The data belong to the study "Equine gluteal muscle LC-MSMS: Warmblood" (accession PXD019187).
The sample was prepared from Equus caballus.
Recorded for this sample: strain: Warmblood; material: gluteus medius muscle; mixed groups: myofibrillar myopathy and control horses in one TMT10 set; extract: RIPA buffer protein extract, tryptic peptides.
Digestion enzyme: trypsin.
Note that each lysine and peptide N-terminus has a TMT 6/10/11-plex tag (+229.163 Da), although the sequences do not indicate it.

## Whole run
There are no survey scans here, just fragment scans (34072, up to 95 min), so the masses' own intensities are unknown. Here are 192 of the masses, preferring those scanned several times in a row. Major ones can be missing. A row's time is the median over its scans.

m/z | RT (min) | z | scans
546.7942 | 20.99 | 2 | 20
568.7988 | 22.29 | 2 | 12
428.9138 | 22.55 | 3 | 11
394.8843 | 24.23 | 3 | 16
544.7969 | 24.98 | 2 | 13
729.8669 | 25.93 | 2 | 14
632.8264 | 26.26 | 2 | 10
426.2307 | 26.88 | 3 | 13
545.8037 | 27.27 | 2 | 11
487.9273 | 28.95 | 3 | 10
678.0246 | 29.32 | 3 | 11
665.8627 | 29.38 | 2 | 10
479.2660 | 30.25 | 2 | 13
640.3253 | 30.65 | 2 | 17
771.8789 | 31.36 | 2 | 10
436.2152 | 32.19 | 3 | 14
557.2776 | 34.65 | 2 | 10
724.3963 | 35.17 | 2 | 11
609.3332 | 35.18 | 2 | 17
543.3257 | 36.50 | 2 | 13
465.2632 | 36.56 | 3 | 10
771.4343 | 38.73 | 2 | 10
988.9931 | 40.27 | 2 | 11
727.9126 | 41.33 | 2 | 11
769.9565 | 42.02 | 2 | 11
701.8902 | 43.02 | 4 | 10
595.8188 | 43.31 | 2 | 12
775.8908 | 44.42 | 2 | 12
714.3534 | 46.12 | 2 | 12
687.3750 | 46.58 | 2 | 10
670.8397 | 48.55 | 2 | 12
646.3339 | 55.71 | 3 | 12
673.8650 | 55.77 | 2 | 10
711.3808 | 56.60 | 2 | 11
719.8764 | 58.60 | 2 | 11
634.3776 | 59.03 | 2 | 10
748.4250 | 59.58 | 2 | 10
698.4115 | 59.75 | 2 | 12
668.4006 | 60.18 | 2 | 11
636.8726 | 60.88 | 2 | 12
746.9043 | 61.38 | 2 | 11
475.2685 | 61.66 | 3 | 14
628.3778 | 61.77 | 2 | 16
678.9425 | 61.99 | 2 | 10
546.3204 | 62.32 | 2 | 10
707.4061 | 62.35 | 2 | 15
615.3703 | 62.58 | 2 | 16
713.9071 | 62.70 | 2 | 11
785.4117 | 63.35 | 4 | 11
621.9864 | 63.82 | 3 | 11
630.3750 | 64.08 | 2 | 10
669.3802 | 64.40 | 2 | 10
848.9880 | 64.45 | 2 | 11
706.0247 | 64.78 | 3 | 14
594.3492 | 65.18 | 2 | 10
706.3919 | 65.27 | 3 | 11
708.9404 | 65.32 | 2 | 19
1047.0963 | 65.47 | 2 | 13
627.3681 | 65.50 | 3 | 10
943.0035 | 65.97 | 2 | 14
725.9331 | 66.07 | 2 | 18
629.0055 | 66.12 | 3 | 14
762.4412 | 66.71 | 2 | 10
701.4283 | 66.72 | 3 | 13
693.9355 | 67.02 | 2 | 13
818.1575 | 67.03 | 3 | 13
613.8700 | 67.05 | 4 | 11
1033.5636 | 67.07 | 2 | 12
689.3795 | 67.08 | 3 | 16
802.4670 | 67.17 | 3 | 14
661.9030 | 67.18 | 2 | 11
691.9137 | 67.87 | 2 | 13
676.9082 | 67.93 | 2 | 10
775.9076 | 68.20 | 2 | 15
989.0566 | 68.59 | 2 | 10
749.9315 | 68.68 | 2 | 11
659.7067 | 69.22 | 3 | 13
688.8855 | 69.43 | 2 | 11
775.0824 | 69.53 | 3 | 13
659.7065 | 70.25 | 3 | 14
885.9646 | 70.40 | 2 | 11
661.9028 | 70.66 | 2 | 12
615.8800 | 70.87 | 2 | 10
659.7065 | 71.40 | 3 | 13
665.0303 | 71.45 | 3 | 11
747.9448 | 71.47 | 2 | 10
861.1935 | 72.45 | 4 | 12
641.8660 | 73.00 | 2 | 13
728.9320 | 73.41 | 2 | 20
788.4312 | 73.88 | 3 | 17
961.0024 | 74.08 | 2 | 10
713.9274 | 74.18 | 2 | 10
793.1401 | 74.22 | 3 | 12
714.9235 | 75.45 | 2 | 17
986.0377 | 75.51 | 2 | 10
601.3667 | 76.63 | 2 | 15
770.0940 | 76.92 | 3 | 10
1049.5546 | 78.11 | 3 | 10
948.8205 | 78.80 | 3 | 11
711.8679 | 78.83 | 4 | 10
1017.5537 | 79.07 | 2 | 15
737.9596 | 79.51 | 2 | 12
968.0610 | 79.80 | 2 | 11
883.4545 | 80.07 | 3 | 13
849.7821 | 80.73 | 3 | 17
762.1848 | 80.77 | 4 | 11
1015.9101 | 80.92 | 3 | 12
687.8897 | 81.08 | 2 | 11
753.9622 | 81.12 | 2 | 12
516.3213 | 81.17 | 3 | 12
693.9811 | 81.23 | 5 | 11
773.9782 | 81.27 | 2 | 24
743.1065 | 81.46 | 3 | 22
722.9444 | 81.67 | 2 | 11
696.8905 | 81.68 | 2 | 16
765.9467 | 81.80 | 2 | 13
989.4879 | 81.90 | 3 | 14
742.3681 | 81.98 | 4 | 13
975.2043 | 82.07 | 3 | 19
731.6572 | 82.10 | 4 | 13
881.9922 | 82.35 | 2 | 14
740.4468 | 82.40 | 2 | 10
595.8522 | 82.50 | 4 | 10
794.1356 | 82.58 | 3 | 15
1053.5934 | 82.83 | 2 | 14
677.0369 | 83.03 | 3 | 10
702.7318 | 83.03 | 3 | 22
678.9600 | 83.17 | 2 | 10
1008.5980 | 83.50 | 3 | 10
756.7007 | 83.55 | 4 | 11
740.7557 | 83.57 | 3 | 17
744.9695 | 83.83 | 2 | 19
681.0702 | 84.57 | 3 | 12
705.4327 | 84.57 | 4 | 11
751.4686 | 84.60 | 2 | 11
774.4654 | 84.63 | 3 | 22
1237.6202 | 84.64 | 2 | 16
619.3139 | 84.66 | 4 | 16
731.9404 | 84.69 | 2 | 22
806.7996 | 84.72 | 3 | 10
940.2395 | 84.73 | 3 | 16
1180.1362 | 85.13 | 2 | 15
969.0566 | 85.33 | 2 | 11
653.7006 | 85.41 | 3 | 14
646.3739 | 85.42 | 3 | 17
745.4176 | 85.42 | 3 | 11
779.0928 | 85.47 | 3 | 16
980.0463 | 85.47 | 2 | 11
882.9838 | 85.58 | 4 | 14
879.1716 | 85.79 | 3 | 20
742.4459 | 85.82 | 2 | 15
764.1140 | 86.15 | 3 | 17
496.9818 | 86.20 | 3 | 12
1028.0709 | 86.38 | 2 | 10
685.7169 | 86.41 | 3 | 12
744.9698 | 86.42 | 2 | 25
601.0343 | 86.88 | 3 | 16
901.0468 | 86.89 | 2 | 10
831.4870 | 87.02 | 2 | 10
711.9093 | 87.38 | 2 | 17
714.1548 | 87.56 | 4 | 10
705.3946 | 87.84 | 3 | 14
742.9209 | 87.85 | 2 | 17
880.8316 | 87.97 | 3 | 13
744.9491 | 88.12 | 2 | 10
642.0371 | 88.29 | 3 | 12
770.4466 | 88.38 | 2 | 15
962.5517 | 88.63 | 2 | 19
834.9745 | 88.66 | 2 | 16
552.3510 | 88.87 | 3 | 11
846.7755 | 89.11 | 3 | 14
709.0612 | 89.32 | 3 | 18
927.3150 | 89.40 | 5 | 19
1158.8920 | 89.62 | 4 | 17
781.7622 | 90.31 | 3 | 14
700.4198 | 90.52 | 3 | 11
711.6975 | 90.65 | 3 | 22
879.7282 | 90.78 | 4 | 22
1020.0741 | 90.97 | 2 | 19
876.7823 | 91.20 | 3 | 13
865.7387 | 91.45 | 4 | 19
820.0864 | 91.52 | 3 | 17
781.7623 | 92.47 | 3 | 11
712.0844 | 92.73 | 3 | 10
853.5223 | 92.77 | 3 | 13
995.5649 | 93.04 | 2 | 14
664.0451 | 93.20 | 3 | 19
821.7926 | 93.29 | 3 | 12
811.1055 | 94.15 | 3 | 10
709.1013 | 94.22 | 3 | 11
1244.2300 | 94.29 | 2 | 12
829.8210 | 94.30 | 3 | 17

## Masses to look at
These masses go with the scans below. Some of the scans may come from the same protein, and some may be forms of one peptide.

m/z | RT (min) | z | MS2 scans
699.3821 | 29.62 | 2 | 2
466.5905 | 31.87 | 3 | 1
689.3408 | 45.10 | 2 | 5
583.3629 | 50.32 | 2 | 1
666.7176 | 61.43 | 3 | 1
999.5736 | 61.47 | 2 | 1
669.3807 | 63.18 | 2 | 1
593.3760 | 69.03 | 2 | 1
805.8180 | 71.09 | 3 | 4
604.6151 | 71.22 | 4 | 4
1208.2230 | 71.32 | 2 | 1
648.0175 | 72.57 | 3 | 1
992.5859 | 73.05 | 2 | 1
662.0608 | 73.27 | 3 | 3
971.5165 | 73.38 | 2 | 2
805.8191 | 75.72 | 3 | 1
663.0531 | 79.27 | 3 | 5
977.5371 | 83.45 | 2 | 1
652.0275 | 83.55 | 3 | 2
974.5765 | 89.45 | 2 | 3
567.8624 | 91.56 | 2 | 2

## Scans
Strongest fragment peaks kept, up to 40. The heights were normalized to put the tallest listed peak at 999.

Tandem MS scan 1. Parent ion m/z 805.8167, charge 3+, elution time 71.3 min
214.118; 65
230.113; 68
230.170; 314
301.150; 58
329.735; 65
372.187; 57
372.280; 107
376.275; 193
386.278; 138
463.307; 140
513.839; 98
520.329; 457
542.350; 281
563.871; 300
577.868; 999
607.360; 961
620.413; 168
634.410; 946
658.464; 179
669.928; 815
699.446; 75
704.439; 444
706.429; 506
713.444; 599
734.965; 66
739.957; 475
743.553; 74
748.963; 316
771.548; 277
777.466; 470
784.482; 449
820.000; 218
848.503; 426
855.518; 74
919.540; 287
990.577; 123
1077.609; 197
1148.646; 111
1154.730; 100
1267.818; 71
Fragment ions: int AAA 214.118 | int TGA 230.113 | intact tag 230.170 | int ASAA 301.150 | b2^2+ 329.735 | y1 376.275 | b3^2+ 386.278 | y2 463.307 | b6^2+ 513.839 | y3 520.329 | b7^2+ 542.350 | b8^2+ 577.868 | y4 607.360 | b9^2+ 634.410 | b2 658.464 | b10^2+ 669.928 | b11-H2O^2+ 704.439 | y5 706.429 | b11^2+ 713.444 | b12-H2O^2+ 739.957 | a3 743.553 | b12^2+ 748.963 | b3 771.548 | y6 777.466 | b13^2+ 784.482 | b14^2+ 820.000 | y7 848.503 | b15^2+ 855.518 | y8 919.540 | y9 990.577 | y10 1077.609 | y11 1148.646 | b8 1154.730 | b9 1267.818
Interpretation: AKIPGTGALASAAAAVSGSK
Certainty: 99%
From: Reticulon (RTN2, F6UMT3)

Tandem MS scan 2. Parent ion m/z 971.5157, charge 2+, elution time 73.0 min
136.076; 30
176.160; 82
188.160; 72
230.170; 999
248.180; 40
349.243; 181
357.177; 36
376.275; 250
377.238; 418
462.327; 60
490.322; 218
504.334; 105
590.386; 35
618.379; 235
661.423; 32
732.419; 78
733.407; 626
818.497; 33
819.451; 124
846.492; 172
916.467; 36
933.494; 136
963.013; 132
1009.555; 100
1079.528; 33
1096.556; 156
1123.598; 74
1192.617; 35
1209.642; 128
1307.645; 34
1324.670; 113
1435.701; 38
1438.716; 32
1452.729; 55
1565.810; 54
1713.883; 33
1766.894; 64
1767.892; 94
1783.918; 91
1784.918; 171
Fragment ions: immonium Y 136.076 | intact tag 230.170 | a1 349.243 | int LQD 357.177 | y1 376.275 | b1 377.238 | a2 462.327 | b2 490.322 | y2 504.334 | a3 590.386 | b3 618.379 | y4 732.419 | b4 733.407 | a5 818.497 | y5 819.451 | b5 846.492 | y6-NH3 916.467 | y6 933.494 | precursor-NH3^2+ 963.013 | b6 1009.555 | y7-NH3 1079.528 | y7 1096.556 | b7 1123.598 | b8-H2O 1192.617 | y8 1209.642 | b9-NH3 1307.645 | b9 1324.670 | y10-NH3 1435.701 | b10 1438.716 | y10 1452.729 | y11 1565.810
Interpretation: FLQDIYNSNNQK
Certainty: 99%
From: Fibrinogen gamma chain (FGG, F6W2Y1)

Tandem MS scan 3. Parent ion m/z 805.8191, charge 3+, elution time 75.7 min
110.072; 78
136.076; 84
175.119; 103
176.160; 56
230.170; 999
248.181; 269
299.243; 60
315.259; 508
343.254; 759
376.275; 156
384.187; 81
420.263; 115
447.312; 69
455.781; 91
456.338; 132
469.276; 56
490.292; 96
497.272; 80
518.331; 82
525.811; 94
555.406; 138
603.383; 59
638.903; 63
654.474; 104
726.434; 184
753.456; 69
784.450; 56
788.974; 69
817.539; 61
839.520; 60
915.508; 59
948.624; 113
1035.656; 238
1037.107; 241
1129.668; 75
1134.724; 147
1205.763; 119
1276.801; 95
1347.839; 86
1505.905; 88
Fragment ions: intact tag 230.170 | a1 315.259 | b1 343.254 | y1 376.275 | int PGTGA 384.187 | y2 447.312 | int PGTGAL 497.272 | y6^2+ 518.331 | y8^2+ 603.383 | y9^2+ 638.903 | b6 726.434 | y12^2+ 753.456 | y13^2+ 788.974 | b7 839.520 | y5 948.624 | y6 1035.656 | y19^2+ 1037.107 | y7 1134.724 | y8 1205.763 | y9 1276.801 | y10 1347.839 | y12 1505.905
Interpretation: IPGTGALASAAAAVSGSKAK
Certainty: 99%
From: Reticulon (RTN2, F6UMT3)

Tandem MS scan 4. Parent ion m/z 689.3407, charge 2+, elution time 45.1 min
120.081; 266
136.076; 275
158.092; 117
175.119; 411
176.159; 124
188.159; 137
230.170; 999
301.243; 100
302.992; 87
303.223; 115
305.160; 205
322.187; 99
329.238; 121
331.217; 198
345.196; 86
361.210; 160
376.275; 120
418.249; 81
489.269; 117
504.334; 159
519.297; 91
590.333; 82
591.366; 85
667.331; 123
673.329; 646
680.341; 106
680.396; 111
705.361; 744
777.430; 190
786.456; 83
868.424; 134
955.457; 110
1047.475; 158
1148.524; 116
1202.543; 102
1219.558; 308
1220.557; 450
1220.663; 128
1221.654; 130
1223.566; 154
Fragment ions: immonium F 120.081 | immonium Y 136.076 | y1-NH3 158.092 | y1 175.119 | intact tag 230.170 | a1 303.223 | y2-NH3 305.160 | y2 322.187 | b1 331.217 | b2 418.249 | b3 519.297 | b4 590.333 | y5 673.329 | precursor-H2O^2+ 680.341 | b5 705.361 | b6 868.424 | b7 955.457 | y9 1047.475
Interpretation: TSTADYSTFR
Certainty: 99%
From: Fibrinogen gamma chain (FGG, F6W2Y1)

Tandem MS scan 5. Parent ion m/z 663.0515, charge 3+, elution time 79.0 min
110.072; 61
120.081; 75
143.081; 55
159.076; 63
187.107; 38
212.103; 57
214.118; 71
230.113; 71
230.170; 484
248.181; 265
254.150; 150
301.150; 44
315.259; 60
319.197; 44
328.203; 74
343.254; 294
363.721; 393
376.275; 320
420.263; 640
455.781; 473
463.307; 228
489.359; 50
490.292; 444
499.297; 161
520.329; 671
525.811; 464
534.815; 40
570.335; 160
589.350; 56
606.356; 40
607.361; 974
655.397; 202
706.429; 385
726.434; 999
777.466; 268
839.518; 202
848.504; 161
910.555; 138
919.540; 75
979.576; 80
Compared with scan 1, this peptide measures about 428.30 Da lighter. Recurring here: that scan's y1, y2, y3, y4, y5, y6, y7 and y8. Shifted by that mass: scan 1's b3 to 343.254 (b1 here), b8 to 726.434 (b6 here), b9 to 839.518 (b7 here).
Fragment ions: int AA 143.081 | int GT 159.076 | int VS 187.107 | int TGA-H2O 212.103 | int AAA 214.118 | int TGA 230.113 | intact tag 230.170 | int ASAA 301.150 | a1 315.259 | b1 343.254 | y1 376.275 | y2 463.307 | y3 520.329 | y4-H2O 589.350 | y4 607.361 | b5 655.397 | y5 706.429 | b6 726.434 | y6 777.466 | b7 839.518 | y7 848.504 | b8 910.555 | y8 919.540 | b9-H2O 979.576
Interpretation: IPGTGALASAAAAVSGSK
Certainty: 99%
From: Reticulon (RTN2, F6UMT3)

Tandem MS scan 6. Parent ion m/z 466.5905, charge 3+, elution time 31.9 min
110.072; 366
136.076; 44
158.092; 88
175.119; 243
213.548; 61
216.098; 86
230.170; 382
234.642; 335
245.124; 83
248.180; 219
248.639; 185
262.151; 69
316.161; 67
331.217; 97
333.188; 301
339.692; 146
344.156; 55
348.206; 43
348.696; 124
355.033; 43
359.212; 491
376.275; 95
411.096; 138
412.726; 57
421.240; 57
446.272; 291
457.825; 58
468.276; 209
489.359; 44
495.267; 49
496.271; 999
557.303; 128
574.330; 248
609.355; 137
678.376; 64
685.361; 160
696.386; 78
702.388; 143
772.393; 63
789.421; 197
Fragment ions: immonium H 110.072 | y1-NH3 158.092 | y1 175.119 | int SQ 216.098 | intact tag 230.170 | y2-NH3 245.124 | b2^2+ 248.639 | y2 262.151 | y3-NH3 316.161 | a1 331.217 | y3 333.188 | b4-H2O^2+ 339.692 | int SQQ 344.156 | b4^2+ 348.696 | b1 359.212 | b5^2+ 412.726 | y4 446.272 | a2 468.276 | b2 496.271 | y5-NH3 557.303 | y5 574.330 | b3 609.355 | b4-H2O 678.376 | y6-NH3 685.361 | b4 696.386 | y6 702.388 | y7-NH3 772.393 | y7 789.421
Interpretation: EHLSQQIASR
Certainty: 99%
From: Reticulon (RTN2, F6UMT3)

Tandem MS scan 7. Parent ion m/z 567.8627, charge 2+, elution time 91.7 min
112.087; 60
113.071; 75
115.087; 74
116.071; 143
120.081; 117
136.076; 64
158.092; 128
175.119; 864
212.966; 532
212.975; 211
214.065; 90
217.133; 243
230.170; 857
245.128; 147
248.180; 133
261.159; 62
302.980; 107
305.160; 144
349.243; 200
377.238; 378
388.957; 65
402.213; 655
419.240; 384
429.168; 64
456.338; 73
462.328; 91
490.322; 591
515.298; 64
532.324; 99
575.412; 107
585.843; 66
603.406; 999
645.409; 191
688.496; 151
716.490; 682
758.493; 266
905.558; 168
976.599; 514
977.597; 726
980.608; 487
Fragment ions: immonium R-NH3 112.087 | immonium F 120.081 | y1-NH3 158.092 | y1 175.119 | int PF-CO 217.133 | intact tag 230.170 | int PF 245.128 | y2-NH3 305.160 | a1 349.243 | b1 377.238 | y3-NH3 402.213 | y3 419.240 | a2 462.328 | b2 490.322 | y4-NH3 515.298 | y4 532.324 | a3 575.412 | b3 603.406 | y5 645.409 | a4 688.496 | b4 716.490 | y6 758.493
Interpretation: FLLLPFR
Certainty: 99%
From: N-acylglucosamine 2-epimerase (RENBP, F7B0V7)

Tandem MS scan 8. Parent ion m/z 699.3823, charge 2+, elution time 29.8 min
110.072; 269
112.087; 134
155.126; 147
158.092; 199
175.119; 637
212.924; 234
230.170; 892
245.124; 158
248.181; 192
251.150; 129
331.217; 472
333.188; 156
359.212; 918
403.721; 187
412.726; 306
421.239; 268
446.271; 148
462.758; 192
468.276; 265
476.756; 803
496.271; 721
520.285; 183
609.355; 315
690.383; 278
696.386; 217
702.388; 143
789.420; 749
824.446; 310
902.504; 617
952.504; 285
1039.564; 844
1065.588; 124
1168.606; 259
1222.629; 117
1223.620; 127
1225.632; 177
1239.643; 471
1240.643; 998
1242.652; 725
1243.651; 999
Same neutral mass as scan 6, in a different charge state, but 2 min earlier. The peaks in common include scan 6's b3, b4, b5^2+, y1, y3, y4, y6 and y7.
Fragment ions: immonium H 110.072 | immonium R-NH3 112.087 | y1-NH3 158.092 | y1 175.119 | intact tag 230.170 | y2-NH3 245.124 | int HL 251.150 | a1 331.217 | y3 333.188 | b1 359.212 | b5-H2O^2+ 403.721 | b5^2+ 412.726 | y4 446.271 | a2 468.276 | b6^2+ 476.756 | b2 496.271 | y9^2+ 520.285 | b3 609.355 | precursor-H2O^2+ 690.383 | b4 696.386 | y6 702.388 | y7 789.420 | b5 824.446 | y8 902.504 | b6 952.504 | y9 1039.564 | b7 1065.588
Interpretation: EHLSQQIASR
Certainty: 99%
From: Reticulon (RTN2, F6UMT3)

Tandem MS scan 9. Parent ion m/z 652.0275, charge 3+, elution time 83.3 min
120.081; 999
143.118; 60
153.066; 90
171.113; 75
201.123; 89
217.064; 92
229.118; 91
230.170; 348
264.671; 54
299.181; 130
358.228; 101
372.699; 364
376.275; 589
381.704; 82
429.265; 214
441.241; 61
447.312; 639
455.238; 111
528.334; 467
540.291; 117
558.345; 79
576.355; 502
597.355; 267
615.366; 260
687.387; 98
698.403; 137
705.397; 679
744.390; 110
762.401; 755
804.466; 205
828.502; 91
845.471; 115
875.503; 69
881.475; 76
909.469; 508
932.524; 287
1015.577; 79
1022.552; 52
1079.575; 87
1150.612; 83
Fragment ions: immonium F 120.081 | int AV-CO 143.118 | int AV 171.113 | int VE-CO 201.123 | int VE 229.118 | intact tag 230.170 | b1 358.228 | y1 376.275 | b2 429.265 | y2 447.312 | b3 528.334 | y3-H2O 558.345 | y3 576.355 | b4-H2O 597.355 | b4 615.366 | y4-H2O 687.387 | b5-CH4SO 698.403 | y4 705.397 | b5-H2O 744.390 | b5 762.401 | y5 804.466 | b6-CH4SO 845.471 | y6 875.503 | a6 881.475 | b6 909.469 | y7 932.524 | b8-CH4SO 1015.577 | b7 1022.552 | b8 1079.575 | b9 1150.612
Interpretation: QAVSM(ox)FLGAVEEAK
Certainty: 99%
From: Alpha-aminoadipic semialdehyde dehydrogenase (ALDH7A1, A0A9L0R3Y5)

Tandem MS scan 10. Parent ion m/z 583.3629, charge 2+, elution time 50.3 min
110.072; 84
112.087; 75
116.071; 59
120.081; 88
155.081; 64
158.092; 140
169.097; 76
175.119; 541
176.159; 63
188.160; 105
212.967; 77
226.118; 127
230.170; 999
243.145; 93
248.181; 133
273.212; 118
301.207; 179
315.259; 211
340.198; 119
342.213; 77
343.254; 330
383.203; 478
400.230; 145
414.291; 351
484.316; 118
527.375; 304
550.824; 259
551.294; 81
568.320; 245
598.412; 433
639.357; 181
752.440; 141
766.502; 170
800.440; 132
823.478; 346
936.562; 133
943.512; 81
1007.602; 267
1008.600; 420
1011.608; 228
Fragment ions: immonium R-NH3 112.087 | int PG 155.081 | y1-NH3 158.092 | int AP 169.097 | y1 175.119 | int APG 226.118 | intact tag 230.170 | a1 315.259 | b1 343.254 | y4-NH3 383.203 | y4 400.230 | b2 414.291 | b3 527.375 | y6-NH3 551.294 | y6 568.320 | b4 598.412 | y7 639.357 | y8 752.440 | b6 766.502 | y9 823.478
Interpretation: LALAPAPGAR
Certainty: 99%
From: N-acylglucosamine 2-epimerase (RENBP, F7B0V7)

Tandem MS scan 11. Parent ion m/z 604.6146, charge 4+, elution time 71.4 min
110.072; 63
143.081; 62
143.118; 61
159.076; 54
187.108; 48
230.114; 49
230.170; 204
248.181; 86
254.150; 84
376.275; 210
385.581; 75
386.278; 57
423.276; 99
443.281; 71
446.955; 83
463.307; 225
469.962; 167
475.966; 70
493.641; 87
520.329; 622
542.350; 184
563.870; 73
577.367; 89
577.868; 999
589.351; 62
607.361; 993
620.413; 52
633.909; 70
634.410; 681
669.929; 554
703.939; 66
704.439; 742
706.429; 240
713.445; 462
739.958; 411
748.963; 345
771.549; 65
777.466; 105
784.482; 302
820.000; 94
Same neutral mass as scan 1, in a different charge state and at about the same time. The peaks in common include that scan's b13^2+, b14^2+, y1, y2, y3, y4, y5 and y6.
Fragment ions: int AA 143.081 | int GT 159.076 | int VS 187.108 | int TGA 230.114 | intact tag 230.170 | y1 376.275 | b3^2+ 386.278 | y2 463.307 | y3 520.329 | b7^2+ 542.350 | b8^2+ 577.868 | y4-H2O 589.351 | y4 607.361 | b9^2+ 634.410 | b10^2+ 669.929 | b11-H2O^2+ 704.439 | y5 706.429 | b11^2+ 713.445 | b12-H2O^2+ 739.958 | b12^2+ 748.963 | b3 771.549 | y6 777.466 | b13^2+ 784.482 | b14^2+ 820.000
Interpretation: AKIPGTGALASAAAAVSGSK
Certainty: 99%
From: Reticulon (RTN2, F6UMT3)

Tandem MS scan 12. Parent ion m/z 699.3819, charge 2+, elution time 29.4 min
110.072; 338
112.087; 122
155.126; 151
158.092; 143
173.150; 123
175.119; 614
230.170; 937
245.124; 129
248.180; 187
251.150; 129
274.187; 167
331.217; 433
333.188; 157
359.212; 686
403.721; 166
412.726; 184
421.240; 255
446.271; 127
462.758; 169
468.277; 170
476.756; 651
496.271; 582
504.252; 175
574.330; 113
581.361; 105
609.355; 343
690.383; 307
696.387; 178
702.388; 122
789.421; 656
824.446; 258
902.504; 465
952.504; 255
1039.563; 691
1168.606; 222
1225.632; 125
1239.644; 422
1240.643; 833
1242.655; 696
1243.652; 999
The same neutral mass as scan 6, in a different charge state, but 2 min earlier. Recurring here: scan 6's b4, b5^2+, y1, y3, y4, y5, y6 and y7.
Fragment ions: immonium H 110.072 | immonium R-NH3 112.087 | y1-NH3 158.092 | y1 175.119 | intact tag 230.170 | y2-NH3 245.124 | int HL 251.150 | a1 331.217 | y3 333.188 | b1 359.212 | b5-H2O^2+ 403.721 | b5^2+ 412.726 | y4 446.271 | a2 468.277 | b6^2+ 476.756 | b2 496.271 | y5 574.330 | a3 581.361 | b3 609.355 | precursor-H2O^2+ 690.383 | b4 696.387 | y6 702.388 | y7 789.421 | b5 824.446 | y8 902.504 | b6 952.504 | y9 1039.563
Interpretation: EHLSQQIASR
Certainty: 99%
From: Reticulon (RTN2, F6UMT3)

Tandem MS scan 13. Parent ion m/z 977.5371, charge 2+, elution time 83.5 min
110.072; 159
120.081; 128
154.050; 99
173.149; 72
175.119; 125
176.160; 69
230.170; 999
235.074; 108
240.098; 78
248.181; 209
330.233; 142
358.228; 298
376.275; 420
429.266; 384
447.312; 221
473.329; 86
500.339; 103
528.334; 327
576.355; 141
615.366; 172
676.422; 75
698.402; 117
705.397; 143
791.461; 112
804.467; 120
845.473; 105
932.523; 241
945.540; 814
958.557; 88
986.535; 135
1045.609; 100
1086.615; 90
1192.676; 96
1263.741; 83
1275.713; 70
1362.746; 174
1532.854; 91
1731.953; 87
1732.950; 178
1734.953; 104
The same neutral mass as scan 9, at another charge and at about the same time. The peaks in common include scan 9's b3, b4, y1, y2, y3, y4, y5 and y7.
Fragment ions: immonium F 120.081 | intact tag 230.170 | int SM(ox) 235.074 | a1 330.233 | b1 358.228 | y1 376.275 | b2 429.266 | y2 447.312 | a3 500.339 | b3 528.334 | y3 576.355 | b4 615.366 | b5-CH4SO 698.402 | y4 705.397 | y5 804.467 | b6-CH4SO 845.473 | y7 932.523 | precursor-CH4SO^2+ 945.540 | b7-CH4SO 958.557 | y8 1045.609 | b9-CH4SO 1086.615 | y9 1192.676 | y10-CH4SO 1275.713 | y11-CH4SO 1362.746 | y13-CH4SO 1532.854
Interpretation: QAVSM(ox)FLGAVEEAK
Certainty: 99%
From: Alpha-aminoadipic semialdehyde dehydrogenase (ALDH7A1, A0A9L0R3Y5)

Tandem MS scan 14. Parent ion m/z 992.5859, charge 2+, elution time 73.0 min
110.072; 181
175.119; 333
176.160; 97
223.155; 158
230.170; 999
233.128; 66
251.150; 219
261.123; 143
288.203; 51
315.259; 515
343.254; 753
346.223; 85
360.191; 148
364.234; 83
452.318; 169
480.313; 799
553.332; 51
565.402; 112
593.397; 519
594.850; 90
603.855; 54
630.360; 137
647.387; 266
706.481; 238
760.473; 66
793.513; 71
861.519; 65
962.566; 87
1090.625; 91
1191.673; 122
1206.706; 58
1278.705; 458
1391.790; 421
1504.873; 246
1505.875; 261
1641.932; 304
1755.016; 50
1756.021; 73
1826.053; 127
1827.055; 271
Fragment ions: immonium H 110.072 | y1 175.119 | int HL-CO 223.155 | intact tag 230.170 | int PY-CO 233.128 | int HL 251.150 | int PY 261.123 | y2 288.203 | a1 315.259 | b1 343.254 | int PYV 360.191 | int HLI 364.234 | a2 452.318 | b2 480.313 | b8-H2O^2+ 553.332 | a3 565.402 | b3 593.397 | b9-H2O^2+ 603.855 | y5-NH3 630.360 | y5 647.387 | b4 706.481 | y6 760.473 | b5 793.513 | y7 861.519 | y8 962.566 | y9 1090.625 | y10 1191.673 | b9-H2O 1206.706 | y11 1278.705 | y12 1391.790 | y13 1504.873 | y13 13C 1505.875 | y14 1641.932
Interpretation: IHLISTQTTIPYVLR
Certainty: 99%
From: Fibrinogen gamma chain (FGG, F6W2Y1)

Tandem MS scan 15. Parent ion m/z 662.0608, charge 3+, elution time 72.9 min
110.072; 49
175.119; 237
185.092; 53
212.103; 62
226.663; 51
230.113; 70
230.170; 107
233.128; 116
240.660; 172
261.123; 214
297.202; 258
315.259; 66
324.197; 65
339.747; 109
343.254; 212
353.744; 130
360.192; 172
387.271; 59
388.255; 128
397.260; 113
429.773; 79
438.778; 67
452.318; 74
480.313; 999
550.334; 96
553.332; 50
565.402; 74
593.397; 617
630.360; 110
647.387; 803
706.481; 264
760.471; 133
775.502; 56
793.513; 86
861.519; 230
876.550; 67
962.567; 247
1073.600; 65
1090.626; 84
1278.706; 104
Same neutral mass as scan 14, at another charge and at about the same time. Recurring here: scan 14's b5, y1, y5, y6, y7, y8, y9 and y11.
Fragment ions: immonium H 110.072 | y1 175.119 | int TQ-H2O 212.103 | int TQ 230.113 | intact tag 230.170 | int PY-CO 233.128 | b2^2+ 240.660 | int PY 261.123 | b3^2+ 297.202 | a1 315.259 | y5^2+ 324.197 | b1 343.254 | b4^2+ 353.744 | int PYV 360.192 | y3 387.271 | b5-H2O^2+ 388.255 | b5^2+ 397.260 | b6-H2O^2+ 438.778 | a2 452.318 | b2 480.313 | y4 550.334 | b8-H2O^2+ 553.332 | a3 565.402 | b3 593.397 | y5-NH3 630.360 | y5 647.387 | b4 706.481 | y6 760.471 | b5-H2O 775.502 | b5 793.513 | y7 861.519 | b6-H2O 876.550 | y8 962.567 | y9-NH3 1073.600 | y9 1090.626 | y11 1278.706
Interpretation: IHLISTQTTIPYVLR
Certainty: 99%
From: Fibrinogen gamma chain (FGG, F6W2Y1)

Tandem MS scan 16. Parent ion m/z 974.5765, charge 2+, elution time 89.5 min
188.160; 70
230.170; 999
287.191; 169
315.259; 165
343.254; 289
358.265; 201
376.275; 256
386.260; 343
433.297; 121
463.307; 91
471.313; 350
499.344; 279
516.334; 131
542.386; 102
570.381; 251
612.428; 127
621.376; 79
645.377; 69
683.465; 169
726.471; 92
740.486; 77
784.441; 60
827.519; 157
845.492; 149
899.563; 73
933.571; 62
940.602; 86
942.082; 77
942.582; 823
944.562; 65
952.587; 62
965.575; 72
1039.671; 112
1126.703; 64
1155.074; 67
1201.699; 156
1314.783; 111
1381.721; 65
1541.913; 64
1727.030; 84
Fragment ions: intact tag 230.170 | a1 315.259 | b1 343.254 | y1-H2O 358.265 | y1 376.275 | y2 433.297 | b2 471.313 | y3-CH4SO 516.334 | a3 542.386 | b3 570.381 | y4-CH4SO 645.377 | b4 683.465 | b5 740.486 | b6 827.519 | y6-CH4SO 845.492 | b7 940.602 | precursor-CH4SO^2+ 942.582 | y7-CH4SO 944.562 | precursor-H2O^2+ 965.575 | b8 1039.671 | b9 1126.703 | y10-CH4SO 1201.699 | y11-CH4SO 1314.783 | y13-CH4SO 1541.913
Interpretation: IQVLGSLVSLEM(ox)GK
Certainty: 99%
From: Alpha-aminoadipic semialdehyde dehydrogenase (ALDH7A1, A0A9L0R3Y5)

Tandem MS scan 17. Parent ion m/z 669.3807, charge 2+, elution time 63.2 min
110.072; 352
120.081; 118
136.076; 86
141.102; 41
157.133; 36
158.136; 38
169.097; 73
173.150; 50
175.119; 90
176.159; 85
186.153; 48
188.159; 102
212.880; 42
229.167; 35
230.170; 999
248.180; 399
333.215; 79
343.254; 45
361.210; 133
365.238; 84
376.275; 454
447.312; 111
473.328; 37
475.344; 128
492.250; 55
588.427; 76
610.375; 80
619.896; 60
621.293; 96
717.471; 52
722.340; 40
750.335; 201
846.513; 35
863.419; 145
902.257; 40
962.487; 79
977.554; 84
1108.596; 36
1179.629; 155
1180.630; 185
Fragment ions: intact tag 230.170 | a1 333.215 | b1 361.210 | y1 376.275 | y2 475.344 | b2 492.250 | y3 588.427 | b3 621.293 | y4 717.471 | a4 722.340 | b4 750.335 | y5 846.513 | b5 863.419 | b6 962.487 | y6 977.554
Interpretation: MMEEIVK
Certainty: 99%
From: Fibrinogen gamma chain (FGG, F6W2Y1)

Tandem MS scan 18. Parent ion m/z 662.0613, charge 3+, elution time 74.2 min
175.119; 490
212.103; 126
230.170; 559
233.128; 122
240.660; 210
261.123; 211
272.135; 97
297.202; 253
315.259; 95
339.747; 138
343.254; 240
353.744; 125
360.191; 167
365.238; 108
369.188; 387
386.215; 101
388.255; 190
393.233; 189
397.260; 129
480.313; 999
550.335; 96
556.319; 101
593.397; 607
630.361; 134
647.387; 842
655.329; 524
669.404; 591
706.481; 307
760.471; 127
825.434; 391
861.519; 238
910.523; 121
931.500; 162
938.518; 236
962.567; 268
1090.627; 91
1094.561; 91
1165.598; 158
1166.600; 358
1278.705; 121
Same precursor as scan 15. The peaks in common include that scan's y1, y4, y5, y6, y7, y8, y9 and y11.
Fragment ions: y1 175.119 | intact tag 230.170 | int PY-CO 233.128 | b2^2+ 240.660 | int PY 261.123 | b3^2+ 297.202 | a1 315.259 | b1 343.254 | b4^2+ 353.744 | int PYV 360.191 | b5-H2O^2+ 388.255 | b5^2+ 397.260 | b2 480.313 | y4 550.335 | b3 593.397 | y5-NH3 630.361 | y5 647.387 | b10^2+ 669.404 | b4 706.481 | y6 760.471 | y7 861.519 | y8 962.567 | y9 1090.627 | y11 1278.705
Interpretation: IHLISTQTTIPYVLR
Certainty: 99%
From: Fibrinogen gamma chain (FGG, F6W2Y1)
Probably co-isolated: YFDLGLPNR (2+), giving y3 386.215 | y5 556.319 | b3 655.329 | b5 825.434 | y8 931.500 | b6 938.518

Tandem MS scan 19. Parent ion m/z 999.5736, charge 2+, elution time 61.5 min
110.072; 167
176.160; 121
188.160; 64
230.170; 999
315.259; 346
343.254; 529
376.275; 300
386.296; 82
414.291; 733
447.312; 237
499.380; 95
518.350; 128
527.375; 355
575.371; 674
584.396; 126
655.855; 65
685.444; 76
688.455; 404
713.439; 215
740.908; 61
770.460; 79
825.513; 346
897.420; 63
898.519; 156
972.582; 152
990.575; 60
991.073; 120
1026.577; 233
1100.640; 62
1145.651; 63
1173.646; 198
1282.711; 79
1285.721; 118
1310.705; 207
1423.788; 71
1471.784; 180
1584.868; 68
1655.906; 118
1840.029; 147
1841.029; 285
Fragment ions: immonium H 110.072 | intact tag 230.170 | a1 315.259 | b1 343.254 | y1 376.275 | a2 386.296 | b2 414.291 | y2 447.312 | a3 499.380 | y3 518.350 | b3 527.375 | y4 575.371 | b4 584.396 | b10^2+ 655.855 | a5 685.444 | y5 688.455 | b5 713.439 | b12^2+ 740.908 | b6 770.460 | y6 825.513 | b7 898.519 | y7 972.582 | precursor-H2O^2+ 990.575 | precursor-NH3^2+ 991.073 | b8 1026.577 | y8 1100.640 | a9 1145.651 | b9 1173.646 | a10 1282.711 | y10 1285.721 | b10 1310.705 | b11 1423.788 | y12 1471.784 | y13 1584.868 | y14 1655.906
Interpretation: IAIGEGQQFHLGAAK
Certainty: 99%
From: Fibrinogen gamma chain (FGG, F6W2Y1)

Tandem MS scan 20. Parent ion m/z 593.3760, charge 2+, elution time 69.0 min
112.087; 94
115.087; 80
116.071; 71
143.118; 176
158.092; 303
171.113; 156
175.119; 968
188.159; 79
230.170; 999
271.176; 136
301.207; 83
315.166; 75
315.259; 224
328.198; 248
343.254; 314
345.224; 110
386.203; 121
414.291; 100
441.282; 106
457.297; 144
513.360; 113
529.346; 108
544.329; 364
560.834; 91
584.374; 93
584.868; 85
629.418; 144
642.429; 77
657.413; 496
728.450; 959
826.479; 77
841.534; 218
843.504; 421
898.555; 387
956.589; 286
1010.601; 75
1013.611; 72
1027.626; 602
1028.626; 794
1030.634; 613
Fragment ions: immonium R-NH3 112.087 | int IG-CO 143.118 | y1-NH3 158.092 | int IG 171.113 | y1 175.119 | intact tag 230.170 | y2-NH3 271.176 | int NSL 315.166 | a1 315.259 | y3-NH3 328.198 | b1 343.254 | y3 345.224 | int NSLA 386.203 | y4-NH3 441.282 | b2 457.297 | y5 529.346 | b3 544.329 | precursor-H2O^2+ 584.374 | precursor-NH3^2+ 584.868 | a4 629.418 | y6 642.429 | b4 657.413 | b5 728.450 | y8-NH3 826.479 | b6 841.534 | y8 843.504 | b7 898.555
Interpretation: LNSLAIGLR
Certainty: 99%
From: Delta-1-pyrroline-5-carboxylate synthase (ALDH18A1, A0A9L0T4P7)

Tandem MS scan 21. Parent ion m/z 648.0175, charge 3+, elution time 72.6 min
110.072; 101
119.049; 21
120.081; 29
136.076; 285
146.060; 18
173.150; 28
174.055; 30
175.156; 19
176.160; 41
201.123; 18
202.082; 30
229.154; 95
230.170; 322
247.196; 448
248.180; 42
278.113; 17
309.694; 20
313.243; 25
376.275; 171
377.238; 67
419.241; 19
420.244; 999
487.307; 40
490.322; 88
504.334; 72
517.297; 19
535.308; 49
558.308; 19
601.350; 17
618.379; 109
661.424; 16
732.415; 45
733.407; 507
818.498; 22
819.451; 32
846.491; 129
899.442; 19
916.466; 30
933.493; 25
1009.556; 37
Same neutral mass as scan 2, at another charge and at about the same time. Shared peaks include scan 2's b4, b5, b6, y1, y2, y4, y5 and y6.
Fragment ions: immonium F 120.081 | immonium Y 136.076 | int NS 202.082 | intact tag 230.170 | int YN 278.113 | y3^2+ 309.694 | y1 376.275 | b1 377.238 | y2-NH3 487.307 | b2 490.322 | y2 504.334 | b3-NH3 601.350 | b3 618.379 | y4 732.415 | b4 733.407 | a5 818.498 | y5 819.451 | b5 846.491 | y6-NH3 916.466 | y6 933.493 | b6 1009.556
Interpretation: FLQDIYNSNNQK
Certainty: 99%
From: Fibrinogen gamma chain (FGG, F6W2Y1)

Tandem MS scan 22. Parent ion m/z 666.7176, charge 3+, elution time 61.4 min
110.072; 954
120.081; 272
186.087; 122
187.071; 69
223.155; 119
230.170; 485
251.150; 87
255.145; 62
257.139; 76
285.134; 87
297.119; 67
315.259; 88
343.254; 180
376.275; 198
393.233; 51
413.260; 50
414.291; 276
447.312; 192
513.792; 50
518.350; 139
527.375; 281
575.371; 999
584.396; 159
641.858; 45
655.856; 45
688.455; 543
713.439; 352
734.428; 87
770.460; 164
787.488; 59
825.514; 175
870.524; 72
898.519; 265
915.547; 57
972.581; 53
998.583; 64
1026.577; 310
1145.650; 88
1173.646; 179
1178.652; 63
The same neutral mass as scan 19, at another charge and at about the same time. The peaks in common include scan 19's b10^2+, y1, y2, y3, y4, y5, y6 and y7.
Fragment ions: immonium H 110.072 | immonium F 120.081 | int GQ 186.087 | int GE 187.071 | int HL-CO 223.155 | intact tag 230.170 | int HL 251.150 | int FH-CO 257.139 | int FH 285.134 | a1 315.259 | b1 343.254 | y1 376.275 | y6^2+ 413.260 | b2 414.291 | y2 447.312 | y3 518.350 | b3 527.375 | y4 575.371 | b4 584.396 | b10^2+ 655.856 | y5 688.455 | b5 713.439 | b6 770.460 | y6 825.514 | a7 870.524 | b7 898.519 | y7 972.581 | a8 998.583 | b8 1026.577 | a9 1145.650 | b9 1173.646
Interpretation: IAIGEGQQFHLGAAK
Certainty: 99%
From: Fibrinogen gamma chain (FGG, F6W2Y1)

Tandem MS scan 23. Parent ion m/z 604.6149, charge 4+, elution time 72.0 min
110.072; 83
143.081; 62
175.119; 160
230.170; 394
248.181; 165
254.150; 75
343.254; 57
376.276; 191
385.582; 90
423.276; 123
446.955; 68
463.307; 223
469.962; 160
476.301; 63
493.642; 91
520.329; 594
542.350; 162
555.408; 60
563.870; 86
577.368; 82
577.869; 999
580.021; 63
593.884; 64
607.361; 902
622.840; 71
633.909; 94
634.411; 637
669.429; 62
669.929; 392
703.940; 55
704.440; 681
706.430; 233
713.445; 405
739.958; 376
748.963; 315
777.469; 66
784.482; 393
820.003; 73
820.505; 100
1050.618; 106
The same precursor as scan 11. Recurring here: that scan's b13^2+, b14^2+, y1, y2, y3, y4, y5 and y6.
Fragment ions: int AA 143.081 | intact tag 230.170 | y1 376.276 | y2 463.307 | y3 520.329 | b7^2+ 542.350 | b8^2+ 577.869 | y4 607.361 | b9^2+ 634.411 | b10^2+ 669.929 | b11-H2O^2+ 704.440 | y5 706.430 | b11^2+ 713.445 | b12-H2O^2+ 739.958 | b12^2+ 748.963 | y6 777.469 | b13^2+ 784.482 | b14^2+ 820.003 | b14^2+ 13C 820.505
Interpretation: AKIPGTGALASAAAAVSGSK
Certainty: 99%
From: Reticulon (RTN2, F6UMT3)

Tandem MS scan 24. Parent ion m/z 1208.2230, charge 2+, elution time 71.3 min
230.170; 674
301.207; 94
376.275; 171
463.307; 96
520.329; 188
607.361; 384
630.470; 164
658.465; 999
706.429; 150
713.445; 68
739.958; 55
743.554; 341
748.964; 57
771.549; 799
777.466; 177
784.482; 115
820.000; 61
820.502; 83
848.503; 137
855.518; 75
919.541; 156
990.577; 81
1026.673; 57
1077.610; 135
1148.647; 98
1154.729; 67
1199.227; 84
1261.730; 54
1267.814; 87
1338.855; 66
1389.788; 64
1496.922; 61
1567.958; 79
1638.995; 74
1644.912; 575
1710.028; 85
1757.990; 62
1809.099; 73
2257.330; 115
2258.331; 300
The same neutral mass as scan 23, at another charge. Shared peaks include scan 23's b13^2+, b14^2+, y1, y2, y3, y4, y5 and y6.
Fragment ions: intact tag 230.170 | b1 301.207 | y1 376.275 | y2 463.307 | y3 520.329 | y4 607.361 | a2 630.470 | b2 658.465 | y5 706.429 | b11^2+ 713.445 | b12-H2O^2+ 739.958 | a3 743.554 | b12^2+ 748.964 | b3 771.549 | y6 777.466 | b13^2+ 784.482 | b14^2+ 820.000 | b14^2+ 13C 820.502 | y7 848.503 | b15^2+ 855.518 | y8 919.541 | y9 990.577 | b6 1026.673 | y10 1077.610 | y11 1148.647 | b8 1154.729 | precursor-H2O^2+ 1199.227 | y12 1261.730 | b9 1267.814 | b10 1338.855 | y14 1389.788 | b12 1496.922 | b13 1567.958 | b14 1638.995 | y17 1644.912 | b15 1710.028 | y18 1757.990 | b16 1809.099
Interpretation: AKIPGTGALASAAAAVSGSK
Certainty: 99%
From: Reticulon (RTN2, F6UMT3)

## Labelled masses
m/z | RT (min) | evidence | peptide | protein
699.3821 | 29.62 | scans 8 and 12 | EHLSQQIASR | RTN2
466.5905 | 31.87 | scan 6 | EHLSQQIASR | RTN2
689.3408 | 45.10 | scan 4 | TSTADYSTFR | FGG
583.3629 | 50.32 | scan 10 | LALAPAPGAR | RENBP
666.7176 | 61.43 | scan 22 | IAIGEGQQFHLGAAK | FGG
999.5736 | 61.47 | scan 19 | IAIGEGQQFHLGAAK | FGG
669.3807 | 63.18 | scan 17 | MMEEIVK | FGG
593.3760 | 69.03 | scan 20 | LNSLAIGLR | ALDH18A1
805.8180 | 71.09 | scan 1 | AKIPGTGALASAAAAVSGSK | RTN2
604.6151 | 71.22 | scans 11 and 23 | AKIPGTGALASAAAAVSGSK | RTN2
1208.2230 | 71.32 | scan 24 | AKIPGTGALASAAAAVSGSK | RTN2
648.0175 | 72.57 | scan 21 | FLQDIYNSNNQK | FGG
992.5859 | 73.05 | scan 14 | IHLISTQTTIPYVLR | FGG
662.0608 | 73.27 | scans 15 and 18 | IHLISTQTTIPYVLR | FGG
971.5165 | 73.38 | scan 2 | FLQDIYNSNNQK | FGG
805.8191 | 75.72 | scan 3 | IPGTGALASAAAAVSGSKAK | RTN2
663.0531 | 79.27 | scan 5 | IPGTGALASAAAAVSGSK | RTN2
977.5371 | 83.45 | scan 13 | QAVSM(ox)FLGAVEEAK | ALDH7A1
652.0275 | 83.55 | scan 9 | QAVSM(ox)FLGAVEEAK | ALDH7A1
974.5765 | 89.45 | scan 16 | IQVLGSLVSLEM(ox)GK | ALDH7A1
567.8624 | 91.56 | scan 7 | FLLLPFR | RENBP

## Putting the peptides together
- Scans 1, 3, 5, 6, 8, 11, 12, 23 and 24: 4 peptides of Reticulon (RTN2, F6UMT3). These scans cover residues 426-435 and 519-540 of its 542 residues.
- Scans 2, 4, 14, 15, 17, 18, 19, 21 and 22: 5 peptides of Fibrinogen gamma chain (FGG, F6W2Y1). These scans cover residues 115-121, 135-146, 266-280, 290-299 and 425-439 of its 444 residues.
- Scans 7 and 10: 2 peptides of N-acylglucosamine 2-epimerase (RENBP, F7B0V7). These scans cover residues 286-292 and 411-420 of its 432 residues.
- Scans 9, 13 and 16: 2 peptides of Alpha-aminoadipic semialdehyde dehydrogenase (ALDH7A1, A0A9L0R3Y5). These scans cover residues 152-165 and 403-416 of its 566 residues.